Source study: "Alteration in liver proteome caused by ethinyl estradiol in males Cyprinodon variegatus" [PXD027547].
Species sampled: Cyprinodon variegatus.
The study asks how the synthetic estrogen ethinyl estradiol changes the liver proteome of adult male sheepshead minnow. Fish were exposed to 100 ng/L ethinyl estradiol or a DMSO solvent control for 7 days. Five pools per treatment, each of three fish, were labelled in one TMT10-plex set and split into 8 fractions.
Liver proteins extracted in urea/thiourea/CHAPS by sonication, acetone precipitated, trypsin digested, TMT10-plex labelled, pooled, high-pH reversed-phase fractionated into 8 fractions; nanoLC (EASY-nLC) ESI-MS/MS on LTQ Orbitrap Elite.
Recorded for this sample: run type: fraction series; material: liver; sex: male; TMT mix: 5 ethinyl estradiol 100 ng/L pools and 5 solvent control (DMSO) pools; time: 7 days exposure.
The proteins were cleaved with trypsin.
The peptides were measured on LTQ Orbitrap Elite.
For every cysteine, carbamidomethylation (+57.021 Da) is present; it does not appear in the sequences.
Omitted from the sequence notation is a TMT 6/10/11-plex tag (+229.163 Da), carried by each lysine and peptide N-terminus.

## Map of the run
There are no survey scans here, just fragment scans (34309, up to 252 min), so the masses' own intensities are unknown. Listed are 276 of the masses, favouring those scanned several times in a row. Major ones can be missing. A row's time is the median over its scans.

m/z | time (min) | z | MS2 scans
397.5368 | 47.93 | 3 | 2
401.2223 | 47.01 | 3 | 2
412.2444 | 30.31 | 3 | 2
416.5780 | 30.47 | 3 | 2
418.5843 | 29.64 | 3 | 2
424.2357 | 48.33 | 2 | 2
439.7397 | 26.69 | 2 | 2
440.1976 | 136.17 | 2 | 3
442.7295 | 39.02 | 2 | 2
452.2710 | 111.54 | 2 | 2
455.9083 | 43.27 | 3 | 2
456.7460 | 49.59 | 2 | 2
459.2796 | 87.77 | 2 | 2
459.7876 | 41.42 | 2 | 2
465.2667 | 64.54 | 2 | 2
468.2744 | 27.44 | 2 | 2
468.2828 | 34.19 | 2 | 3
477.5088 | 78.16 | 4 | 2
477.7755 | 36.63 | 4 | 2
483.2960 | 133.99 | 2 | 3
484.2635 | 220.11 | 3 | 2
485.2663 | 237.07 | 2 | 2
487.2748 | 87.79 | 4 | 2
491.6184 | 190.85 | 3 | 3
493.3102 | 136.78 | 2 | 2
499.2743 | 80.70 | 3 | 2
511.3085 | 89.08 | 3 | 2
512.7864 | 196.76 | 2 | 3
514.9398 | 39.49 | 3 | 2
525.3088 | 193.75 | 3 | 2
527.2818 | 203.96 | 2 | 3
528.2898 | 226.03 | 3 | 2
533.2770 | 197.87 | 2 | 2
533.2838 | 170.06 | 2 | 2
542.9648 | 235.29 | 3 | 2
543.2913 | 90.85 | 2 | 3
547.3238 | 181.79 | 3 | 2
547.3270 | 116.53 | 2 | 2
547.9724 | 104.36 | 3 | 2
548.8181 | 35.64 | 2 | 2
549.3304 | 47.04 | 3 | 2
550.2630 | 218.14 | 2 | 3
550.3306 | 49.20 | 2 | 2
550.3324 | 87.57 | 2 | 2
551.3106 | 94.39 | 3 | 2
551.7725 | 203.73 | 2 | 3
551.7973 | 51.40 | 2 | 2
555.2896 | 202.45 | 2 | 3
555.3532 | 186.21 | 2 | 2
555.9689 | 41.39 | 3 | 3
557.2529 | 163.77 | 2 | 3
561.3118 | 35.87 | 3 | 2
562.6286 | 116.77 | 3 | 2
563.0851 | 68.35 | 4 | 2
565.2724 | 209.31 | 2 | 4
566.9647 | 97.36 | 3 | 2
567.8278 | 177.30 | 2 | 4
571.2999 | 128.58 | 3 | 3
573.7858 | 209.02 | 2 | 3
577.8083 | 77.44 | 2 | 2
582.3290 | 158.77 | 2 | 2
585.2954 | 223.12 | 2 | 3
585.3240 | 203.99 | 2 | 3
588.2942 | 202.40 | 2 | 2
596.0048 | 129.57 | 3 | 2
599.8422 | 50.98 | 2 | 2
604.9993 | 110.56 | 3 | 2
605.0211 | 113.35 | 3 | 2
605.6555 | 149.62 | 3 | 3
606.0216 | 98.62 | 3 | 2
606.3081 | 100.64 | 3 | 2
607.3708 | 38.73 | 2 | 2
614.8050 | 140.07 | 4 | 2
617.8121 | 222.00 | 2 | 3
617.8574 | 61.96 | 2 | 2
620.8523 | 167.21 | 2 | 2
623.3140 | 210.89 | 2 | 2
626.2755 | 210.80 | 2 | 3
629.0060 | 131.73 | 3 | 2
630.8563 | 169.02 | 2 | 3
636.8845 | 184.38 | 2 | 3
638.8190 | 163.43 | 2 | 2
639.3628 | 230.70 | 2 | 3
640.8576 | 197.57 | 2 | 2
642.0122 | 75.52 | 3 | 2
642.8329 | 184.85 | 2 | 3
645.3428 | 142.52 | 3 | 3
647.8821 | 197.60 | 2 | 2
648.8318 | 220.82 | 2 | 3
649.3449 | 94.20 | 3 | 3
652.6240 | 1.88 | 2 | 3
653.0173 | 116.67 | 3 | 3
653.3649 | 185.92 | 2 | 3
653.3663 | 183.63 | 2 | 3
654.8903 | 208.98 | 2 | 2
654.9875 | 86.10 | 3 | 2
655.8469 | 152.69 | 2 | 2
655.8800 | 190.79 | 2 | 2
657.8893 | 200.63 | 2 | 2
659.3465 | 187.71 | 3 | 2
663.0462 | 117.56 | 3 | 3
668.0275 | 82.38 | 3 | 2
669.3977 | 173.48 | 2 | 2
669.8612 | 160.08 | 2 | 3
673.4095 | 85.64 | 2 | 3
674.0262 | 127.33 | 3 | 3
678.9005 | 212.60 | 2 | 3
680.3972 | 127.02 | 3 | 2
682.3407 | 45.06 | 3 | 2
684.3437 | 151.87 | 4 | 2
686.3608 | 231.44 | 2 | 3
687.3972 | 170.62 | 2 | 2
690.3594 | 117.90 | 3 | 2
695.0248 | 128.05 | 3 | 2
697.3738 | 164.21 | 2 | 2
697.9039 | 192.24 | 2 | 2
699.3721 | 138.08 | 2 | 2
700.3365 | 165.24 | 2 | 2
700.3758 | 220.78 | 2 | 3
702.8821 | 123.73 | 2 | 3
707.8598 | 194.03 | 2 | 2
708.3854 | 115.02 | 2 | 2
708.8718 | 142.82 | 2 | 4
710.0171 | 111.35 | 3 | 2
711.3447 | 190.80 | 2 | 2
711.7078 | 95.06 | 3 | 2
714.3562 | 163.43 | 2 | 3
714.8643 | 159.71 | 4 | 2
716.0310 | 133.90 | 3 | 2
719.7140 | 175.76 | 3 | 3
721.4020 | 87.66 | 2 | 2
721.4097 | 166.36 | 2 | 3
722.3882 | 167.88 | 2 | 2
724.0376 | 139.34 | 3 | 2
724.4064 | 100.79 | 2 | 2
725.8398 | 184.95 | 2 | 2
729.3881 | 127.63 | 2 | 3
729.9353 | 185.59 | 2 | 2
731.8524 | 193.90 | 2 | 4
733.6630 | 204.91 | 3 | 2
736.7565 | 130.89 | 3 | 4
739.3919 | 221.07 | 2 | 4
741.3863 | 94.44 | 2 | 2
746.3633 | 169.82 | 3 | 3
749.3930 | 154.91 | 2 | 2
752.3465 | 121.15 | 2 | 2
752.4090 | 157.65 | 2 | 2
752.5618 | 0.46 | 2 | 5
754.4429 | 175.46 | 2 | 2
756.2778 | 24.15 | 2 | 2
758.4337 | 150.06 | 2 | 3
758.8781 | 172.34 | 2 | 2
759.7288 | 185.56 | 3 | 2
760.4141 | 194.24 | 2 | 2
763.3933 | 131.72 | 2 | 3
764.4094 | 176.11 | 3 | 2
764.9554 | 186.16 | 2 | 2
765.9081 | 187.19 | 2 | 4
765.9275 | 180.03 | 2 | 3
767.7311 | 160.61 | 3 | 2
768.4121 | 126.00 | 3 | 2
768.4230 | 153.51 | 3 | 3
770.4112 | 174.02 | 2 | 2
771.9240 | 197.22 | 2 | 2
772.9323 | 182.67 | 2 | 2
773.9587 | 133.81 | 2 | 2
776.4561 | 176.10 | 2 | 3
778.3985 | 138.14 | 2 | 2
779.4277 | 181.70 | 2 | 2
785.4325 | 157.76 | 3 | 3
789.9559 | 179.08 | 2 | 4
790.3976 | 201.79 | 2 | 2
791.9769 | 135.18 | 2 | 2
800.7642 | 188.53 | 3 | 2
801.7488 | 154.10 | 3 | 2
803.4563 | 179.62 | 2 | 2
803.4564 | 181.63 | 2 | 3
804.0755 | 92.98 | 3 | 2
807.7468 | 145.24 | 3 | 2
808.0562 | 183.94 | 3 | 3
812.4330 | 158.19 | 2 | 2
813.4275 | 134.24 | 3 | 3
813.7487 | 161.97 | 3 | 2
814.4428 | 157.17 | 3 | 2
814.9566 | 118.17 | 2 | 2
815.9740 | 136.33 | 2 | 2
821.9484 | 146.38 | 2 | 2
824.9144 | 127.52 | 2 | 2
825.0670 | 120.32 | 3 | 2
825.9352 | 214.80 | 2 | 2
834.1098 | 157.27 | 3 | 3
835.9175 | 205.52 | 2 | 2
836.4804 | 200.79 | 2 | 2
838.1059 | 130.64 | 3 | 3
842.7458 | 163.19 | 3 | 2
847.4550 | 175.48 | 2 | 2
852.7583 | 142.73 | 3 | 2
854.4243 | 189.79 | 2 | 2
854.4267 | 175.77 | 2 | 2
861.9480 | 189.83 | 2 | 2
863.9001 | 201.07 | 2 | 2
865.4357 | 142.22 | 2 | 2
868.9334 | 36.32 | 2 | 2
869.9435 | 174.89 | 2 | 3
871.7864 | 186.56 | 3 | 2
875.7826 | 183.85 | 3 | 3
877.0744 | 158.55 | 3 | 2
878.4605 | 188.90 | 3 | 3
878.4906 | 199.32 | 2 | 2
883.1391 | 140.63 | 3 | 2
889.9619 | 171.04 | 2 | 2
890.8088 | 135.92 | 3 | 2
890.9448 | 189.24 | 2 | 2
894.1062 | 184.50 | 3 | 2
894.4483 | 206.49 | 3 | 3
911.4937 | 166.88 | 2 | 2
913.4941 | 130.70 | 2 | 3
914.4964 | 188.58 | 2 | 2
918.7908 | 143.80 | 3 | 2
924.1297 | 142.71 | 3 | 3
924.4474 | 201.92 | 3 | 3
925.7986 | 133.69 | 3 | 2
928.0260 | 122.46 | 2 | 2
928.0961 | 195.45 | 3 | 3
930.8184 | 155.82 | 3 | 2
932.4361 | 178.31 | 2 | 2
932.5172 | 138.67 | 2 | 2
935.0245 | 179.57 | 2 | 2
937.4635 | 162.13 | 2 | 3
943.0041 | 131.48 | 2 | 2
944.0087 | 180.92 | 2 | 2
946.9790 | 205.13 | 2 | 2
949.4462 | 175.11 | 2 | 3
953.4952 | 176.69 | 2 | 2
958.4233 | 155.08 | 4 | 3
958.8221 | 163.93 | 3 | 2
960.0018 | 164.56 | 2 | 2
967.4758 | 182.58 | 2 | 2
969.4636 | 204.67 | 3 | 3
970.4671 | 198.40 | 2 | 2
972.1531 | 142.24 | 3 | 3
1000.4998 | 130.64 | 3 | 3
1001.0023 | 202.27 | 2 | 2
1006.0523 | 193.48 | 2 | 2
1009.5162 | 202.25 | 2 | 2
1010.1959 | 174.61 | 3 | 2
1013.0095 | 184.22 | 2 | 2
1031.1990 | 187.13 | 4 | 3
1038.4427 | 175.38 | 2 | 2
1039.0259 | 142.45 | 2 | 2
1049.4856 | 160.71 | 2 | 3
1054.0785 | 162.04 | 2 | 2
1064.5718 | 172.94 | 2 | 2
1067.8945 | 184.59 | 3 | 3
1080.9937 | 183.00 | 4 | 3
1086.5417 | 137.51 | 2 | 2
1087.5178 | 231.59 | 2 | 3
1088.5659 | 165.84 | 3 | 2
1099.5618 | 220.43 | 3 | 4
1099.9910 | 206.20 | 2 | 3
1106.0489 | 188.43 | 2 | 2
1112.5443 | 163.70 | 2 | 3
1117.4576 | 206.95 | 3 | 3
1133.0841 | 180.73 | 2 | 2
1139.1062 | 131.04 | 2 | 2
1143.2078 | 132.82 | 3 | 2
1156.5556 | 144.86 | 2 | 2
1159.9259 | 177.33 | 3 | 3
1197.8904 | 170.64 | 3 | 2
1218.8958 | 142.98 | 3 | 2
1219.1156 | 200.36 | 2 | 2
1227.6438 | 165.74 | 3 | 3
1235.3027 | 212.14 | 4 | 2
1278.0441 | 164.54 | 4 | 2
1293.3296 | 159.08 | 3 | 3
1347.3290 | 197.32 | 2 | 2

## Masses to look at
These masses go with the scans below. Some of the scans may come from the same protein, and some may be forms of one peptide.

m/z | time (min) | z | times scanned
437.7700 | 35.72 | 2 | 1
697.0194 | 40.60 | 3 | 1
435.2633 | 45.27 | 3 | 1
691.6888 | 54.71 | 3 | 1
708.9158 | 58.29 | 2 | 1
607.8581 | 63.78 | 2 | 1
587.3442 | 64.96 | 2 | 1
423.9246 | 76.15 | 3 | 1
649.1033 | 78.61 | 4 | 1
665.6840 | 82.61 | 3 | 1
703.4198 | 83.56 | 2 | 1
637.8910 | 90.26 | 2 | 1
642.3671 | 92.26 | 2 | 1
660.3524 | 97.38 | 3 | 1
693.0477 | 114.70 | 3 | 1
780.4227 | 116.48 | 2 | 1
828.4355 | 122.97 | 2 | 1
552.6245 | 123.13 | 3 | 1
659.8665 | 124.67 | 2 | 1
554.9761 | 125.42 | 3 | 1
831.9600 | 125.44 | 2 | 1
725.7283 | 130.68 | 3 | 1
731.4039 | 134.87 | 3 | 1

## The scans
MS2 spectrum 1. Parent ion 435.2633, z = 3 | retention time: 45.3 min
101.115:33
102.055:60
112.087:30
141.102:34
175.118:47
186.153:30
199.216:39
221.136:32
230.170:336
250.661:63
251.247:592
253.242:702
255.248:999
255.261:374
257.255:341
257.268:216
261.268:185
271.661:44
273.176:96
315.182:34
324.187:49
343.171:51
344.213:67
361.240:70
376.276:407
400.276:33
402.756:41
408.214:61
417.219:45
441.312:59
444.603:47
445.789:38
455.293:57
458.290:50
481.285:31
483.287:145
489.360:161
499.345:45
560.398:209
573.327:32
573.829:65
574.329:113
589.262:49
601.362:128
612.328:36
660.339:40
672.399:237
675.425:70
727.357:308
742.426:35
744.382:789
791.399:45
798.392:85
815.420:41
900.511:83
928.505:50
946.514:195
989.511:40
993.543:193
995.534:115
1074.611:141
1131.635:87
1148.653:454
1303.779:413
Possible peptides: {"NREDALK": "99%"}
Annotation: 102.055 [immonium E]; 112.087 [immonium R-NH3]; 230.170 [whole tag]; 250.661 [b2^2]; 315.182 [b3^2]; 344.213 [b1]; 376.276 [y1]; 408.214 [b5^2]; 483.287 [b2-NH3]; 489.360 [y2]; 560.398 [y3]; 601.362 [a3]; 612.328 [b3-NH3]; 675.425 [y4]; 727.357 [b4-NH3]; 744.382 [b4]; 798.392 [b5-NH3]; 815.420 [b5]; 900.511 [a6]; 928.505 [b6]; 1303.779 [prec]

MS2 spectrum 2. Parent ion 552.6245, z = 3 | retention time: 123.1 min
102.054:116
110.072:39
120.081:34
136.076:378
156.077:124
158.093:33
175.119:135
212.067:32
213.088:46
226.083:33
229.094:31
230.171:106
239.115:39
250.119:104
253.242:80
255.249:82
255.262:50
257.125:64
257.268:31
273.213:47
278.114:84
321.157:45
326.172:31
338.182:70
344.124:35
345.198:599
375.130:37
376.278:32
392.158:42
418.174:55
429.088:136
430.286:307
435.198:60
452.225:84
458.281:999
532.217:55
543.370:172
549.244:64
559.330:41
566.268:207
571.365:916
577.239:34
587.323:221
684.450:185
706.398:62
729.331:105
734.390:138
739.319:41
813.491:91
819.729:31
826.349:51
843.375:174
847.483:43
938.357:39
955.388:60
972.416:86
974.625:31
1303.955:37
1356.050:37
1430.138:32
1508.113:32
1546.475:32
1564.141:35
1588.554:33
Possible peptides: {"DLLLENYNNYR": "99%"}
Annotation: 102.054 [immonium E]; 136.076 [immonium Y]; 158.093 [y1-NH3]; 175.119 [y1]; 229.094 [internal NN]; 230.171 [whole tag]; 250.119 [internal NY-CO]; 278.114 [internal NY]; 321.157 [y2-NH3]; 338.182 [y2]; 345.198 [b1]; 392.158 [internal NYN]; 430.286 [a2]; 435.198 [y3-NH3]; 452.225 [y3]; 458.281 [b2]; 543.370 [a3]; 549.244 [y4-NH3]; 566.268 [y4]; 571.365 [b3]; 684.450 [b4]; 729.331 [y5]; 813.491 [b5]; 826.349 [y6-NH3]; 843.375 [y6]; 955.388 [y7-NH3]; 972.416 [y7]

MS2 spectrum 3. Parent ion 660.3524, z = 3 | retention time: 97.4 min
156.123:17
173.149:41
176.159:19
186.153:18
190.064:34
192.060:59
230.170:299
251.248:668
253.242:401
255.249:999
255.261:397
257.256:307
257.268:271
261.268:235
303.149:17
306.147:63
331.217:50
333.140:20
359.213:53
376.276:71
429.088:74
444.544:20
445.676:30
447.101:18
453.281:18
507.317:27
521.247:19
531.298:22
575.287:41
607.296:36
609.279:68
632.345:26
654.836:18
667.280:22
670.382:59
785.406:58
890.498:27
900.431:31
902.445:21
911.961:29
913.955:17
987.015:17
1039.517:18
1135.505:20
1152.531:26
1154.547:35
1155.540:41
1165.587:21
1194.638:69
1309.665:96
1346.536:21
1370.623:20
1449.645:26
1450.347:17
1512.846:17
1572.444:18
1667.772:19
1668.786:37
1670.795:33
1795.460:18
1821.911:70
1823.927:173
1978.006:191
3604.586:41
Possible peptides: {"ESEKFDDYMK": "90%"}
Annotation: 230.170 [whole tag]; 331.217 [a1]; 359.213 [b1]; 376.276 [y1]; 507.317 [y2]; 575.287 [b3]; 670.382 [y3]; 785.406 [y4]; 900.431 [y5]; 1194.638 [b6]; 1309.665 [b7]

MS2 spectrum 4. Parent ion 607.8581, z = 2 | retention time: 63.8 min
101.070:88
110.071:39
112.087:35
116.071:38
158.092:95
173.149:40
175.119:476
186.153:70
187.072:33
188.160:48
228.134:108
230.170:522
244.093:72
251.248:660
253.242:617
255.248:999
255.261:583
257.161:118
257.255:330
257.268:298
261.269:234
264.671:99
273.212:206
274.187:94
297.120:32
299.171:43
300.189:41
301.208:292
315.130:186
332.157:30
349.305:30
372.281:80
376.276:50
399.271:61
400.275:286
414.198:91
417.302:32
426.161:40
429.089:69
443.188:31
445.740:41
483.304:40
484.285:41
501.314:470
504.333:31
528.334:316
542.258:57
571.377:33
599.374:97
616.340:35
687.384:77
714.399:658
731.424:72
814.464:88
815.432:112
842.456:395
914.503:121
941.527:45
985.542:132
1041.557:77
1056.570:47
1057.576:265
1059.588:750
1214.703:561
Possible peptides: {"AVQADQVVR": "99%"}
Annotation: 101.070 [immonium Q]; 112.087 [immonium R-NH3]; 158.092 [y1-NH3]; 175.119 [y1]; 230.170 [whole tag]; 257.161 [y2-NH3]; 273.212 [a1]; 274.187 [y2]; 299.171 [internal VQA]; 301.208 [b1]; 315.130 [internal QAD]; 372.281 [a2]; 400.275 [b2]; 414.198 [internal VQAD]; 443.188 [internal QADQ]; 483.304 [y4-H2O]; 484.285 [y4-NH3]; 501.314 [y4]; 528.334 [b3]; 571.377 [a4]; 599.374 [b4]; 616.340 [y5]; 687.384 [y6]; 714.399 [b5]; 814.464 [a6]; 815.432 [y7]; 842.456 [b6]; 914.503 [y8]; 941.527 [b7]; 1214.703 [prec]

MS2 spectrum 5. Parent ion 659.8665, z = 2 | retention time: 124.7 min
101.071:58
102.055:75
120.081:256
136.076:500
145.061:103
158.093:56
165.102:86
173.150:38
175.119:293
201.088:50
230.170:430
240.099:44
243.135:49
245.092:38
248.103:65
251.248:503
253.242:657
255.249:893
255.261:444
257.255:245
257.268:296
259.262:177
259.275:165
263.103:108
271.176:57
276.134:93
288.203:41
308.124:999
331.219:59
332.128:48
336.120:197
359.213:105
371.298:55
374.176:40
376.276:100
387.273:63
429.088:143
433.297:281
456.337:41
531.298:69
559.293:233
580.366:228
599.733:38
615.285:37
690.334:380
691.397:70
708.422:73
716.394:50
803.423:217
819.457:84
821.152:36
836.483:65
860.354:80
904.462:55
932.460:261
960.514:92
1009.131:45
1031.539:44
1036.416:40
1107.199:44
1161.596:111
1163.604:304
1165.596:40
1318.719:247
Possible peptides: {"EAEMLEVLR": "99%"}
Annotation: 102.055 [immonium E]; 158.093 [y1-NH3]; 175.119 [y1]; 230.170 [whole tag]; 271.176 [y2-NH3]; 288.203 [y2]; 331.219 [a1]; 359.213 [b1]; 387.273 [y3]; 531.298 [a3]; 559.293 [b3]; 690.334 [b4]; 803.423 [b5]; 904.462 [a6]; 932.460 [b6]; 960.514 [y8]; 1318.719 [prec]

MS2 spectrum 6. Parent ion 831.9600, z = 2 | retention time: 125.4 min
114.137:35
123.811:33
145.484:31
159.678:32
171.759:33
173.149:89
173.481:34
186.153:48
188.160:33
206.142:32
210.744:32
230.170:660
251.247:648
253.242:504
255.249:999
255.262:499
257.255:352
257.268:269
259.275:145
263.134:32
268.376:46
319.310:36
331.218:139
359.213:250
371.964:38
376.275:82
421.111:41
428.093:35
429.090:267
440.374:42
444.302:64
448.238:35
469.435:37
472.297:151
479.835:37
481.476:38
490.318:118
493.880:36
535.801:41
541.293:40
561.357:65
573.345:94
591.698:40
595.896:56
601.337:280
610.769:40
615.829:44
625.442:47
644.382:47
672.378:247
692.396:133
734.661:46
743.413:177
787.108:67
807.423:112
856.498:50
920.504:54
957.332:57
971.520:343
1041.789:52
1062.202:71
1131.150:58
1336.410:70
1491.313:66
Possible peptides: {"ELEAAIDMANK": "99%"}
Annotation: 230.170 [whole tag]; 331.218 [a1]; 359.213 [b1]; 376.275 [y1]; 444.302 [a2]; 472.297 [b2]; 490.318 [y2]; 561.357 [y3]; 573.345 [a3]; 601.337 [b3]; 644.382 [a4]; 672.378 [b4]; 692.396 [y4]; 743.413 [b5]; 807.423 [y5]; 856.498 [b6]; 920.504 [y6]; 971.520 [b7]

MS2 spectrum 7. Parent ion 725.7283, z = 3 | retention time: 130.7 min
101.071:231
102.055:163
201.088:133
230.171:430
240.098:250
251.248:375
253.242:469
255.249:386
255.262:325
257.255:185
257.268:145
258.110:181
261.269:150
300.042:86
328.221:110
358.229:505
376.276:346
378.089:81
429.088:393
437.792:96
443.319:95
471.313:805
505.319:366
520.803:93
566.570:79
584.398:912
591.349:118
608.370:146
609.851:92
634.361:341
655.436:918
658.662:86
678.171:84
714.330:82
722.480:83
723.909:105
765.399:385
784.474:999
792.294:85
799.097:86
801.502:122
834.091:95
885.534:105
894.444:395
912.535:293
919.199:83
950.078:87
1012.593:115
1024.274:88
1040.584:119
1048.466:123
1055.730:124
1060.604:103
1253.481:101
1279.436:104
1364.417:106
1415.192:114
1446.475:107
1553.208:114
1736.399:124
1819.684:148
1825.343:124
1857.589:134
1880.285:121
Possible peptides: {"QILAEQQLQEMEEK": "99%"}
Annotation: 101.071 [immonium Q]; 102.055 [immonium E]; 201.088 [internal AE]; 230.171 [whole tag]; 240.098 [internal EQ-H2O]; 258.110 [internal EQ]; 358.229 [b1]; 376.276 [y1]; 443.319 [a2]; 471.313 [b2]; 505.319 [y2]; 584.398 [b3]; 634.361 [y3]; 655.436 [b4]; 765.399 [y4]; 784.474 [b5]; 894.444 [y5]; 912.535 [b6]

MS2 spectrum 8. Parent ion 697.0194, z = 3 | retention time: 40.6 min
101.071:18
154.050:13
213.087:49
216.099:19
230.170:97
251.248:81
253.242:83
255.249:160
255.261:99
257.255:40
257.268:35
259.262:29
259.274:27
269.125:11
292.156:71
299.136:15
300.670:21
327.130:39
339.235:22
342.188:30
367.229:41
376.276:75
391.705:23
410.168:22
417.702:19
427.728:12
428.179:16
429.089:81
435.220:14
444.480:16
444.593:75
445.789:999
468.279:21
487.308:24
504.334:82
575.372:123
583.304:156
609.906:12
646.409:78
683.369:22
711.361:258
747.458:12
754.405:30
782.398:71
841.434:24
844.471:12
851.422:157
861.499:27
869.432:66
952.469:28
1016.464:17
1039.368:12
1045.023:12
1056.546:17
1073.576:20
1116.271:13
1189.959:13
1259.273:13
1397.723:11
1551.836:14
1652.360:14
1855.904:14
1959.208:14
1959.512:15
Possible peptides: {"HTDQASM[Oxidation]PDNTAAQK": "99%"}
Annotation: 101.071 [immonium Q]; 230.170 [whole tag]; 292.156 [b3^2]; 327.130 [internal PDN]; 339.235 [a1]; 367.229 [b1]; 376.276 [y1]; 391.705 [b5^2]; 428.179 [internal PDNT]; 435.220 [b6^2]; 468.279 [b2]; 487.308 [y2-NH3]; 504.334 [y2]; 575.372 [y3]; 583.304 [b3]; 646.409 [y4]; 683.369 [a4]; 711.361 [b4]; 747.458 [y5]; 754.405 [a5]; 782.398 [b5]; 841.434 [a6]; 844.471 [y6-NH3]; 851.422 [b6-H2O]; 861.499 [y6]; 869.432 [b6]; 952.469 [b7-CH4SO]; 1016.464 [b7]; 1045.023 [prec^2]; 1056.546 [y8-NH3]; 1073.576 [y8]

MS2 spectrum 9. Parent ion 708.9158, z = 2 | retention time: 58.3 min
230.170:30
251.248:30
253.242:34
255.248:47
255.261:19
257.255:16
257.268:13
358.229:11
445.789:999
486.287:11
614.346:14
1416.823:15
Possible peptides: {"QQQLNAEK": "90%"}
Annotation: 230.170 [whole tag]; 358.229 [b1]; 486.287 [b2]; 614.346 [b3]; 1416.823 [prec]

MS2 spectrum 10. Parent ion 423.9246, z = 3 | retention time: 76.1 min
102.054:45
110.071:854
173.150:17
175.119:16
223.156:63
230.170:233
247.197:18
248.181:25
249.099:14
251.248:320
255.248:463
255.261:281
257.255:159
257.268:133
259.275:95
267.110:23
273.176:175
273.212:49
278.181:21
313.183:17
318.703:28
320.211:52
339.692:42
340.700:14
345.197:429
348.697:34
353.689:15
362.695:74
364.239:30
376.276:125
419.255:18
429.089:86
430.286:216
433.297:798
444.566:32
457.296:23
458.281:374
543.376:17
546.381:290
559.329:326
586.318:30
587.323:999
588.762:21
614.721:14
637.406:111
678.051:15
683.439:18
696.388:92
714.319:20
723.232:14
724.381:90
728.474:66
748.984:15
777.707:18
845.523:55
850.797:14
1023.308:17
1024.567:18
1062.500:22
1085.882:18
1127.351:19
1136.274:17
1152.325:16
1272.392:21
Possible peptides: {"DLEHIGK": "99%"}
Annotation: 102.054 [immonium E]; 110.071 [immonium H]; 230.170 [whole tag]; 249.099 [internal EH-H2O]; 267.110 [internal EH]; 345.197 [b1]; 353.689 [b4-H2O^2]; 362.695 [b4^2]; 376.276 [y1]; 430.286 [a2]; 433.297 [y2]; 458.281 [b2]; 546.381 [y3]; 559.329 [a3]; 587.323 [b3]; 683.439 [y4]; 696.388 [a4]; 724.381 [b4]

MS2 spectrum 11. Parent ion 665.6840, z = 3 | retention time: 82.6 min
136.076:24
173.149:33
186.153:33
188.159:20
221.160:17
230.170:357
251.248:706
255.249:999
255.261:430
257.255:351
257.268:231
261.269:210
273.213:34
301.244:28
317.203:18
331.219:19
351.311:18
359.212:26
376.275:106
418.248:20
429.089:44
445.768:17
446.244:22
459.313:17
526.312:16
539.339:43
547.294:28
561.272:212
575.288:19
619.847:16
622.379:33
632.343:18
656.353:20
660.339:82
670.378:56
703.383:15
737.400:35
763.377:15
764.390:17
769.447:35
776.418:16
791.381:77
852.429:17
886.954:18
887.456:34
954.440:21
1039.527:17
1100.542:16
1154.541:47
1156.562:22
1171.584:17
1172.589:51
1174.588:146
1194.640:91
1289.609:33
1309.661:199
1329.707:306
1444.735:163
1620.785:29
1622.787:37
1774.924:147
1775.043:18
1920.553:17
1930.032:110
Relative to scan 3, this peptide measures about 15.99 Da heavier. Shared peaks include scan 3's b1, b3, b6, b7 and y1.
Possible peptides: {"ESEKFDDYM[Oxidation]K": "85%"}
Annotation: 136.076 [immonium Y]; 230.170 [whole tag]; 331.219 [a1]; 359.212 [b1]; 376.275 [y1]; 418.248 [a2]; 446.244 [b2]; 459.313 [y2-CH4SO]; 547.294 [a3]; 575.288 [b3]; 622.379 [y3-CH4SO]; 737.400 [y4-CH4SO]; 852.429 [y5-CH4SO]; 1194.640 [b6]; 1309.661 [b7]

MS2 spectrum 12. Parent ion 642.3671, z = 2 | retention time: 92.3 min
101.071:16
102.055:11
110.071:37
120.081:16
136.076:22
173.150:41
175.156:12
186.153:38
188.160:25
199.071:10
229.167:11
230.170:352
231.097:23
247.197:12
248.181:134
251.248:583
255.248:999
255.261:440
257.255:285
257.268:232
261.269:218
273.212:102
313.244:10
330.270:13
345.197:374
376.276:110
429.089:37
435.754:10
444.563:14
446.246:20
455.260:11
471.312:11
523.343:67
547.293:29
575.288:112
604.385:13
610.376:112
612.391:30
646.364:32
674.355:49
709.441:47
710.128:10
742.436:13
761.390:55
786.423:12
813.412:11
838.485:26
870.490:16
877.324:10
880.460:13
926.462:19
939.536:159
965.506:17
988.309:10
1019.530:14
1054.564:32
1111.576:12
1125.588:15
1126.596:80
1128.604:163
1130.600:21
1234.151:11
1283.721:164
Possible peptides: {"N[Deamidated]TEVSFK": "99%"}
Annotation: 102.055 [immonium E]; 120.081 [immonium F]; 230.170 [whole tag]; 345.197 [b1]; 376.276 [y1]; 446.246 [b2]; 523.343 [y2]; 547.293 [a3]; 575.288 [b3]; 610.376 [y3]; 646.364 [a4]; 674.355 [b4]; 709.441 [y4]; 761.390 [b5]; 838.485 [y5]; 939.536 [y6]; 1283.721 [prec]

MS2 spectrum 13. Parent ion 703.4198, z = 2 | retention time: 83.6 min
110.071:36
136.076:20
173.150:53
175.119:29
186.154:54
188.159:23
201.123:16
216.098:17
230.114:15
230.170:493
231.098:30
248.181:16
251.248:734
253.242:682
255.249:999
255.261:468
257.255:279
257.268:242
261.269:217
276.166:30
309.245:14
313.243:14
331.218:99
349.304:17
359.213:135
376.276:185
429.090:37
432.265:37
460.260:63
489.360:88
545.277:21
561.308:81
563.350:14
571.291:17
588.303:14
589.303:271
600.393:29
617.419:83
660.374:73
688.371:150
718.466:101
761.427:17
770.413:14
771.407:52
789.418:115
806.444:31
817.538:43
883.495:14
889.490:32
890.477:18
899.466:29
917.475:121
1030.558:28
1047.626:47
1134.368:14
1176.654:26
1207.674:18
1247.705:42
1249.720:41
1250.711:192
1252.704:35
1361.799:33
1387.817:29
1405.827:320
Possible peptides: {"ETEVTQLK": "99%"}
Annotation: 230.170 [whole tag]; 331.218 [a1]; 359.213 [b1]; 376.276 [y1]; 432.265 [a2]; 460.260 [b2]; 489.360 [y2]; 561.308 [a3]; 571.291 [b3-H2O]; 589.303 [b3]; 600.393 [y3-NH3]; 617.419 [y3]; 660.374 [a4]; 688.371 [b4]; 718.466 [y4]; 761.427 [a5]; 771.407 [b5-H2O]; 789.418 [b5]; 817.538 [y5]; 899.466 [b6-H2O]; 917.475 [b6]; 1030.558 [b7]; 1047.626 [y7]; 1405.827 [prec]

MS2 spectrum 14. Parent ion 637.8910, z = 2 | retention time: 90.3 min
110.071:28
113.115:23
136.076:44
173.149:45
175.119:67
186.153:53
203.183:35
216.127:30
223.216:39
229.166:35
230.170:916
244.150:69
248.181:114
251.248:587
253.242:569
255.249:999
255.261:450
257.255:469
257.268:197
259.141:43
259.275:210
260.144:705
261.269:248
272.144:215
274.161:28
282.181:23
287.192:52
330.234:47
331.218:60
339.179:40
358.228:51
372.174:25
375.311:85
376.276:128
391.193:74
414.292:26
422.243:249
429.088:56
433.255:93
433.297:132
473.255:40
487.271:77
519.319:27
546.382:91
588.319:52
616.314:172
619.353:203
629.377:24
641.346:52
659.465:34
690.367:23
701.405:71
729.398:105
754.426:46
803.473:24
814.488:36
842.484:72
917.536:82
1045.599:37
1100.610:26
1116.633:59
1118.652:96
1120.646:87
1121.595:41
Possible peptides: {"QEELLGK": "80%"}
Annotation: 230.170 [whole tag]; 330.234 [y4^2]; 358.228 [b1]; 376.276 [y1]; 433.297 [y2]; 487.271 [b2]; 546.382 [y3]; 588.319 [a3]; 616.314 [b3]; 629.377 [prec-NH3^2]; 659.465 [y4]; 701.405 [a4]; 729.398 [b4]; 814.488 [a5]; 842.484 [b5]

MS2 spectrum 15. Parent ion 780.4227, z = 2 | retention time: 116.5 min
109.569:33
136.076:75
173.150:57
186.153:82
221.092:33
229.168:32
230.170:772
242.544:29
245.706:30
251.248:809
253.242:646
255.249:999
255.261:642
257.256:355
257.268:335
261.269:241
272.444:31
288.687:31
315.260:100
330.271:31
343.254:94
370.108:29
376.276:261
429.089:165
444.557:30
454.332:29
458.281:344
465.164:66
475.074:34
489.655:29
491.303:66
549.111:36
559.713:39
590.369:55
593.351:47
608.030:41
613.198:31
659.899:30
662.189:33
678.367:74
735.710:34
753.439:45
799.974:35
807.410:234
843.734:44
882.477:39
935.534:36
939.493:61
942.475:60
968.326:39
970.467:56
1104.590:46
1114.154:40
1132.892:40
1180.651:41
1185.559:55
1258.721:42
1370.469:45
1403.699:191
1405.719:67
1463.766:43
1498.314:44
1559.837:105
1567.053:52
Possible peptides: {"LDYGEYVDK": "99%"}
Annotation: 136.076 [immonium Y]; 230.170 [whole tag]; 315.260 [a1]; 343.254 [b1]; 376.276 [y1]; 458.281 [b2]; 491.303 [y2]; 590.369 [y3]; 593.351 [a3]; 678.367 [b4]; 753.439 [y4]; 807.410 [b5]; 882.477 [y5]; 939.493 [y6]; 942.475 [a6]; 970.467 [b6]; 1559.837 [prec]

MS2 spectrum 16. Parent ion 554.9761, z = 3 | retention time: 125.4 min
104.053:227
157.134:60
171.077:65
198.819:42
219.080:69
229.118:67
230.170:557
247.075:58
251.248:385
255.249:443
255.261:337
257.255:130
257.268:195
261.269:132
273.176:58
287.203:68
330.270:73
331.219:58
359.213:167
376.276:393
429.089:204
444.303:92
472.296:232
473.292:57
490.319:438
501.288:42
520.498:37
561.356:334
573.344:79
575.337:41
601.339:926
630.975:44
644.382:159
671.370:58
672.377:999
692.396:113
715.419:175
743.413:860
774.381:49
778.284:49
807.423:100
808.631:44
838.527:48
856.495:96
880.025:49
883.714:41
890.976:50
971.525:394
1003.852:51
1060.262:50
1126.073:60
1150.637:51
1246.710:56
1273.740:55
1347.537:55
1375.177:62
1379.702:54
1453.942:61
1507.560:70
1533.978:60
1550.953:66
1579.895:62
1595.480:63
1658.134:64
The same neutral mass as scan 6, at another charge and at about the same time. Recurring here: scan 6's b5, b6, b7, y1, y2, y3, y4 and y5.
Possible peptides: {"ELEAAIDMANK": "99%"}
Annotation: 104.053 [immonium M]; 219.080 [internal DM-CO]; 229.118 [internal ID]; 230.170 [whole tag]; 247.075 [internal DM]; 331.219 [a1]; 359.213 [b1]; 376.276 [y1]; 444.303 [a2]; 472.296 [b2]; 473.292 [y2-NH3]; 490.319 [y2]; 561.356 [y3]; 573.344 [a3]; 601.339 [b3]; 644.382 [a4]; 672.377 [b4]; 692.396 [y4]; 715.419 [a5]; 743.413 [b5]; 807.423 [y5]; 856.495 [b6]; 971.525 [b7]

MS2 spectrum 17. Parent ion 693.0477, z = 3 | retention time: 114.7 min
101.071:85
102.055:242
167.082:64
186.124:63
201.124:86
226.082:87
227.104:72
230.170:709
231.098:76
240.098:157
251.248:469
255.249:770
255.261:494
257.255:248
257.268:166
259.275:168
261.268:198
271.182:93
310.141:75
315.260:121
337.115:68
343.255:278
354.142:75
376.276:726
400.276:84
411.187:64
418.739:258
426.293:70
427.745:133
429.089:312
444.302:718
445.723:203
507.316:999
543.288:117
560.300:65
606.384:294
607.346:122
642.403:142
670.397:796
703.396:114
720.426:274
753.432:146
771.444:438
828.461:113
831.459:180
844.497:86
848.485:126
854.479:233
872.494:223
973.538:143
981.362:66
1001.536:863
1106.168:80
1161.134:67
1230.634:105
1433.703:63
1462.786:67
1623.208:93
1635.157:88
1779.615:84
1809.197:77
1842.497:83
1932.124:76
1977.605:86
Possible peptides: {"ITPETTEVEQNVMK": "99%"}
Annotation: 101.071 [immonium Q]; 102.055 [immonium E]; 227.104 [internal PE]; 230.170 [whole tag]; 231.098 [internal ET]; 315.260 [a1]; 343.255 [b1]; 376.276 [y1]; 426.293 [b2-H2O]; 444.302 [b2]; 507.316 [y2]; 606.384 [y3]; 642.403 [a4]; 670.397 [b4]; 703.396 [y4-NH3]; 720.426 [y4]; 753.432 [b5-H2O]; 771.444 [b5]; 831.459 [y5-NH3]; 844.497 [a6]; 848.485 [y5]; 854.479 [b6-H2O]; 872.494 [b6]; 973.538 [a7]; 1001.536 [b7]

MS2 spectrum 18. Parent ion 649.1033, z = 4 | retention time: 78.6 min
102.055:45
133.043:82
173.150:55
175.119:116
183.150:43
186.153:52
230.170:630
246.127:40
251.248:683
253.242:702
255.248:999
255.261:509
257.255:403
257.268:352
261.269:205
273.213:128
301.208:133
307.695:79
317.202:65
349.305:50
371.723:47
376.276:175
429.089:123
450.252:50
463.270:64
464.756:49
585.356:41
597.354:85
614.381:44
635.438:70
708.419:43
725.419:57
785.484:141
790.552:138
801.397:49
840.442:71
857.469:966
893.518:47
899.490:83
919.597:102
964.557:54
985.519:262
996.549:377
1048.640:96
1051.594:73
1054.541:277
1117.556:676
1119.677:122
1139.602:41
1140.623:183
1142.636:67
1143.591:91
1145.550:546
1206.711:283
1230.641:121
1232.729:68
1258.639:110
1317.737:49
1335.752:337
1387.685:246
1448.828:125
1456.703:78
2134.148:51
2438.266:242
Possible peptides: {"RVEQDAGCLESAEEGKK": "99%"}
Annotation: 102.055 [immonium E]; 133.043 [immonium C(cam)]; 230.170 [whole tag]; 307.695 [b3^2]; 371.723 [b4^2]; 376.276 [y1]; 464.756 [b6^2]; 597.354 [b3-NH3]; 614.381 [b3]; 725.419 [b4-NH3]; 790.552 [y3]; 840.442 [b5-NH3]; 857.469 [b5]; 919.597 [y4]; 985.519 [b7]; 1048.640 [y5]; 1117.556 [a8]; 1119.677 [y6]; 1145.550 [b8]; 1206.711 [y7]; 1230.641 [a9]; 1258.639 [b9]; 1317.737 [y8-H2O]; 1335.752 [y8]; 1387.685 [b10]; 1448.828 [y9]; 1456.703 [b11-H2O]

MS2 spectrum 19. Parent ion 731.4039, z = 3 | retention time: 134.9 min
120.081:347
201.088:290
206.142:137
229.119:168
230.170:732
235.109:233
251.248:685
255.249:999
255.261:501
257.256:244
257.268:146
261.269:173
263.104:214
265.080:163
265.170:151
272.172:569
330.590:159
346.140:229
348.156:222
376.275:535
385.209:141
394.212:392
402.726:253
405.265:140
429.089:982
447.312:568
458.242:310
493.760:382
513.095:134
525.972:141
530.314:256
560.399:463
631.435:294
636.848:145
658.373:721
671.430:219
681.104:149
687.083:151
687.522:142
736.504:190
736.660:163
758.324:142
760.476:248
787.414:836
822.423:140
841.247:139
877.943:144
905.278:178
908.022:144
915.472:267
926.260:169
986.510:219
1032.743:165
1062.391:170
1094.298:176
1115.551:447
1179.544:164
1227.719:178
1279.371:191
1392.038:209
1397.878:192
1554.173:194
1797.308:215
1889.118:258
Possible peptides: {"AQTQEQAEFAVEALAK": "99%"}
Annotation: 120.081 [immonium F]; 230.170 [whole tag]; 348.156 [internal AEF]; 376.275 [y1]; 385.209 [internal EALA]; 447.312 [y2]; 530.314 [b3]; 560.399 [y3]; 631.435 [y4]; 658.373 [b4]; 760.476 [y5]; 787.414 [b5]; 915.472 [b6]; 986.510 [b7]; 1115.551 [b8]

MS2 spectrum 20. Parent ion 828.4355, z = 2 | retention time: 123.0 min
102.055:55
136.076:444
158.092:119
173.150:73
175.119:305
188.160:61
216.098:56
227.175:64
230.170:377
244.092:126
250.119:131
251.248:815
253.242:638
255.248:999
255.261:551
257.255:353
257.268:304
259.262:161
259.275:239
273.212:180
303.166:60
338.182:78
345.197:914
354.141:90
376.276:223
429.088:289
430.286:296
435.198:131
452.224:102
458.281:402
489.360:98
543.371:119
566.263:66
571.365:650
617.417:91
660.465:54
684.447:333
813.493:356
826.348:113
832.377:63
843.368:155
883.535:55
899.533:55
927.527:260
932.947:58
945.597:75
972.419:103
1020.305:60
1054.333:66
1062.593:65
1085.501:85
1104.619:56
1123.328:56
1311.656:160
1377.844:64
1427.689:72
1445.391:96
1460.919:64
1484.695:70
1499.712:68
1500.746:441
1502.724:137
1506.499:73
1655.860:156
The same neutral mass as scan 2, at another charge and at about the same time. Recurring here: scan 2's b4, b5, y1, y2, y3, y4, y6 and y7.
Possible peptides: {"DLLLENYNNYR": "99%"}
Annotation: 102.055 [immonium E]; 136.076 [immonium Y]; 158.092 [y1-NH3]; 175.119 [y1]; 230.170 [whole tag]; 338.182 [y2]; 345.197 [b1]; 430.286 [a2]; 435.198 [y3-NH3]; 452.224 [y3]; 458.281 [b2]; 543.371 [a3]; 566.263 [y4]; 571.365 [b3]; 684.447 [b4]; 813.493 [b5]; 826.348 [y6-NH3]; 843.368 [y6]; 899.533 [a6]; 927.527 [b6]; 972.419 [y7]; 1085.501 [y8]; 1311.656 [y10]; 1655.860 [prec]

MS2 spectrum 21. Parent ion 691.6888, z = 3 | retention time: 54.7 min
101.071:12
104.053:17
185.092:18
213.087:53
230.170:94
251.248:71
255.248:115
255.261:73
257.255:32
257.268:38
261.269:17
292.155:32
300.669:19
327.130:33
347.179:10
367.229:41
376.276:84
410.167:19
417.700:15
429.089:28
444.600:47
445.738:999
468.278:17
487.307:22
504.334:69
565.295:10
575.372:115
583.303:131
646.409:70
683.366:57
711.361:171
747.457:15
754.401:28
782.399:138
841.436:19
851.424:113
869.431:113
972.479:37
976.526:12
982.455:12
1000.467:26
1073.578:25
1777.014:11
Against scan 8, the neutral mass is about 15.99 Da lighter. Recurring here: scan 8's b5, b6, y1, y2, y3, y4, y5 and y8. Moved by the same mass: scan 8's b7 to 1000.467.
Possible peptides: {"HTDQASMPDNTAAQK": "99%"}
Annotation: 101.071 [immonium Q]; 104.053 [immonium M]; 185.092 [internal PD-CO]; 213.087 [internal PD]; 230.170 [whole tag]; 292.155 [b3^2]; 327.130 [internal PDN]; 347.179 [b4-H2O^2]; 367.229 [b1]; 376.276 [y1]; 468.278 [b2]; 487.307 [y2-NH3]; 504.334 [y2]; 565.295 [b3-H2O]; 575.372 [y3]; 583.303 [b3]; 646.409 [y4]; 683.366 [a4]; 711.361 [b4]; 747.457 [y5]; 754.401 [a5]; 782.399 [b5]; 841.436 [a6]; 851.424 [b6-H2O]; 869.431 [b6]; 972.479 [a7]; 976.526 [y7]; 982.455 [b7-H2O]; 1000.467 [b7]; 1073.578 [y8]

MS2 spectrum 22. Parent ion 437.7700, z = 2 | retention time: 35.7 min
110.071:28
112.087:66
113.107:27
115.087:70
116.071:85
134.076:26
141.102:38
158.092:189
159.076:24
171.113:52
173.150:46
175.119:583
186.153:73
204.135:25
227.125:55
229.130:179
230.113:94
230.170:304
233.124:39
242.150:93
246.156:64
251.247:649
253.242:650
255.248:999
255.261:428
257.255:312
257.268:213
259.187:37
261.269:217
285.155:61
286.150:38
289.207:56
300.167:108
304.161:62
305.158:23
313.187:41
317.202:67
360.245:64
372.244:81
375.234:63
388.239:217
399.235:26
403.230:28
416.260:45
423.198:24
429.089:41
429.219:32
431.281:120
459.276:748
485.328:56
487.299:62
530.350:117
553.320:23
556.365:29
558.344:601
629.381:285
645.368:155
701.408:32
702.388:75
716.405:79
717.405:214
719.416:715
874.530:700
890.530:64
Possible peptides: {"SAAVAAR": "99%"}
Annotation: 112.087 [immonium R-NH3]; 158.092 [y1-NH3]; 175.119 [y1]; 229.130 [y2-NH3]; 230.170 [whole tag]; 242.150 [internal AAV]; 246.156 [y2]; 289.207 [a1]; 300.167 [y3-NH3]; 313.187 [internal AAVA]; 317.202 [b1]; 360.245 [a2]; 388.239 [b2]; 399.235 [y4-NH3]; 416.260 [y4]; 431.281 [a3]; 459.276 [b3]; 487.299 [y5]; 530.350 [a4]; 558.344 [b4]; 629.381 [b5]; 874.530 [prec]

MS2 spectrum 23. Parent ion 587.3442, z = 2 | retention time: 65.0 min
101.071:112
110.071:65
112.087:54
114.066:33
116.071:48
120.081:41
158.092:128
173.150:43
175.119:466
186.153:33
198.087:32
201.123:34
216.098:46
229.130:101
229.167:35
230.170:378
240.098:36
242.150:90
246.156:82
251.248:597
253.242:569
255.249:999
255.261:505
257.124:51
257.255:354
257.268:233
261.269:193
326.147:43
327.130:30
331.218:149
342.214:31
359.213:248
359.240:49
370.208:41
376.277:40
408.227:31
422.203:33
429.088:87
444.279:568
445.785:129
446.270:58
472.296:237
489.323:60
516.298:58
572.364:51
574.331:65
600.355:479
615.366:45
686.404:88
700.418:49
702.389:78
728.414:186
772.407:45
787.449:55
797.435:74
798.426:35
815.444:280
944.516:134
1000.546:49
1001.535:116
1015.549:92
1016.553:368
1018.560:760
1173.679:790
Possible peptides: {"ELQQSIAR": "99%"}
Annotation: 101.071 [immonium Q]; 112.087 [immonium R-NH3]; 158.092 [y1-NH3]; 175.119 [y1]; 229.130 [y2-NH3]; 230.170 [whole tag]; 246.156 [y2]; 331.218 [a1]; 342.214 [y3-NH3]; 359.213 [b1]; 359.240 [y3]; 370.208 [internal LQQ]; 446.270 [y4]; 472.296 [b2]; 572.364 [a3]; 574.331 [y5]; 600.355 [b3]; 700.418 [a4]; 702.389 [y6]; 728.414 [b4]; 787.449 [a5]; 797.435 [b5-H2O]; 798.426 [b5-NH3]; 815.444 [b5]; 1173.679 [prec]

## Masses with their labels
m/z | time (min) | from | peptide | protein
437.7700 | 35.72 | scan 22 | SAAVAAR | Myosin-9 (A0A3Q2DV74)
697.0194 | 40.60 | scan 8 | HTDQASM[Oxidation]PDNTAAQK | Myosin-9 (A0A3Q2DV74)
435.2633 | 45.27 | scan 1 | NREDALK | Myosin-9 (A0A3Q2DV74)
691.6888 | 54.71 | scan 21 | HTDQASMPDNTAAQK | Myosin-9 (A0A3Q2DV74)
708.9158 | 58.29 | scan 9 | QQQLNAEK | Myosin-9 (A0A3Q2DV74)
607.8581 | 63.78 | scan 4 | AVQADQVVR | Programmed cell death 6-interacting protein (A0A3Q2CKJ8)
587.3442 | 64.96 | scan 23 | ELQQSIAR | Programmed cell death 6-interacting protein (A0A3Q2CKJ8)
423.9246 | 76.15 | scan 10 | DLEHIGK | Programmed cell death 6-interacting protein (A0A3Q2CKJ8)
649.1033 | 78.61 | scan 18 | RVEQDAGCLESAEEGKK | Myosin-9 (A0A3Q2DV74)
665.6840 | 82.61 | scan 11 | ESEKFDDYM[Oxidation]K | Cellular retinoic acid-binding protein 1 (A0A3Q2CK43)
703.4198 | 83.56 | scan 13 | ETEVTQLK | Myosin-9 (A0A3Q2DV74)
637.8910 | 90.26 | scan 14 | QEELLGK (uncertain) | Programmed cell death 6-interacting protein (A0A3Q2CKJ8), if the peptide is right
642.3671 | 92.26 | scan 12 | N[Deamidated]TEVSFK | Cellular retinoic acid-binding protein 1 (A0A3Q2CK43)
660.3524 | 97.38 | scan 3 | ESEKFDDYMK | Cellular retinoic acid-binding protein 1 (A0A3Q2CK43)
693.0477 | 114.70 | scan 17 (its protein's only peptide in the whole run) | ITPETTEVEQNVMK | Zgc:110239 (A0A3Q2C7M5) (rests on one peptide)
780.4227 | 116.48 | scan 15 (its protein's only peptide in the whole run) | LDYGEYVDK | Single-stranded DNA binding protein 1 (A0A3Q2D3D5) (rests on one peptide)
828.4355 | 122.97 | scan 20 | DLLLENYNNYR | Myosin-9 (A0A3Q2DV74)
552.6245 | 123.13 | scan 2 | DLLLENYNNYR | Myosin-9 (A0A3Q2DV74)
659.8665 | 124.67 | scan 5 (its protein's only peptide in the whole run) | EAEMLEVLR | Oxygen-dependent coproporphyrinogen-III oxidase, mitochondrial (A0A3Q2EG19) (rests on one peptide)
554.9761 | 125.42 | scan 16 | ELEAAIDMANK | Myosin-9 (A0A3Q2DV74)
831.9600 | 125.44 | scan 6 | ELEAAIDMANK | Myosin-9 (A0A3Q2DV74)
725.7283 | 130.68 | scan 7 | QILAEQQLQEMEEK | Myosin-9 (A0A3Q2DV74)
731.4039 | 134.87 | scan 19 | AQTQEQAEFAVEALAK | Myosin-9 (A0A3Q2DV74)

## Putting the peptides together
- Scans 1, 2, 6, 7, 8, 9, 13, 16, 18, 19, 20, 21 and 22: 10 peptides of Myosin-9 (A0A3Q2DV74). These scans cover residues 292-302, 360-374, 405-420, 860-881, 1165-1172, 1371-1387, 1605-1611 and 1620-1637 of its 1697 residues.
- Scans 3, 11 and 12: 2 peptides of Cellular retinoic acid-binding protein 1 (A0A3Q2CK43). These scans cover residues 58-67 and 105-111 of its 178 residues.
- Scans 4, 10 and 23: 3 peptides of Programmed cell death 6-interacting protein (A0A3Q2CKJ8). These scans cover residues 327-333, 501-509 and 707-714 of its 875 residues. Scan 14 may belong here too.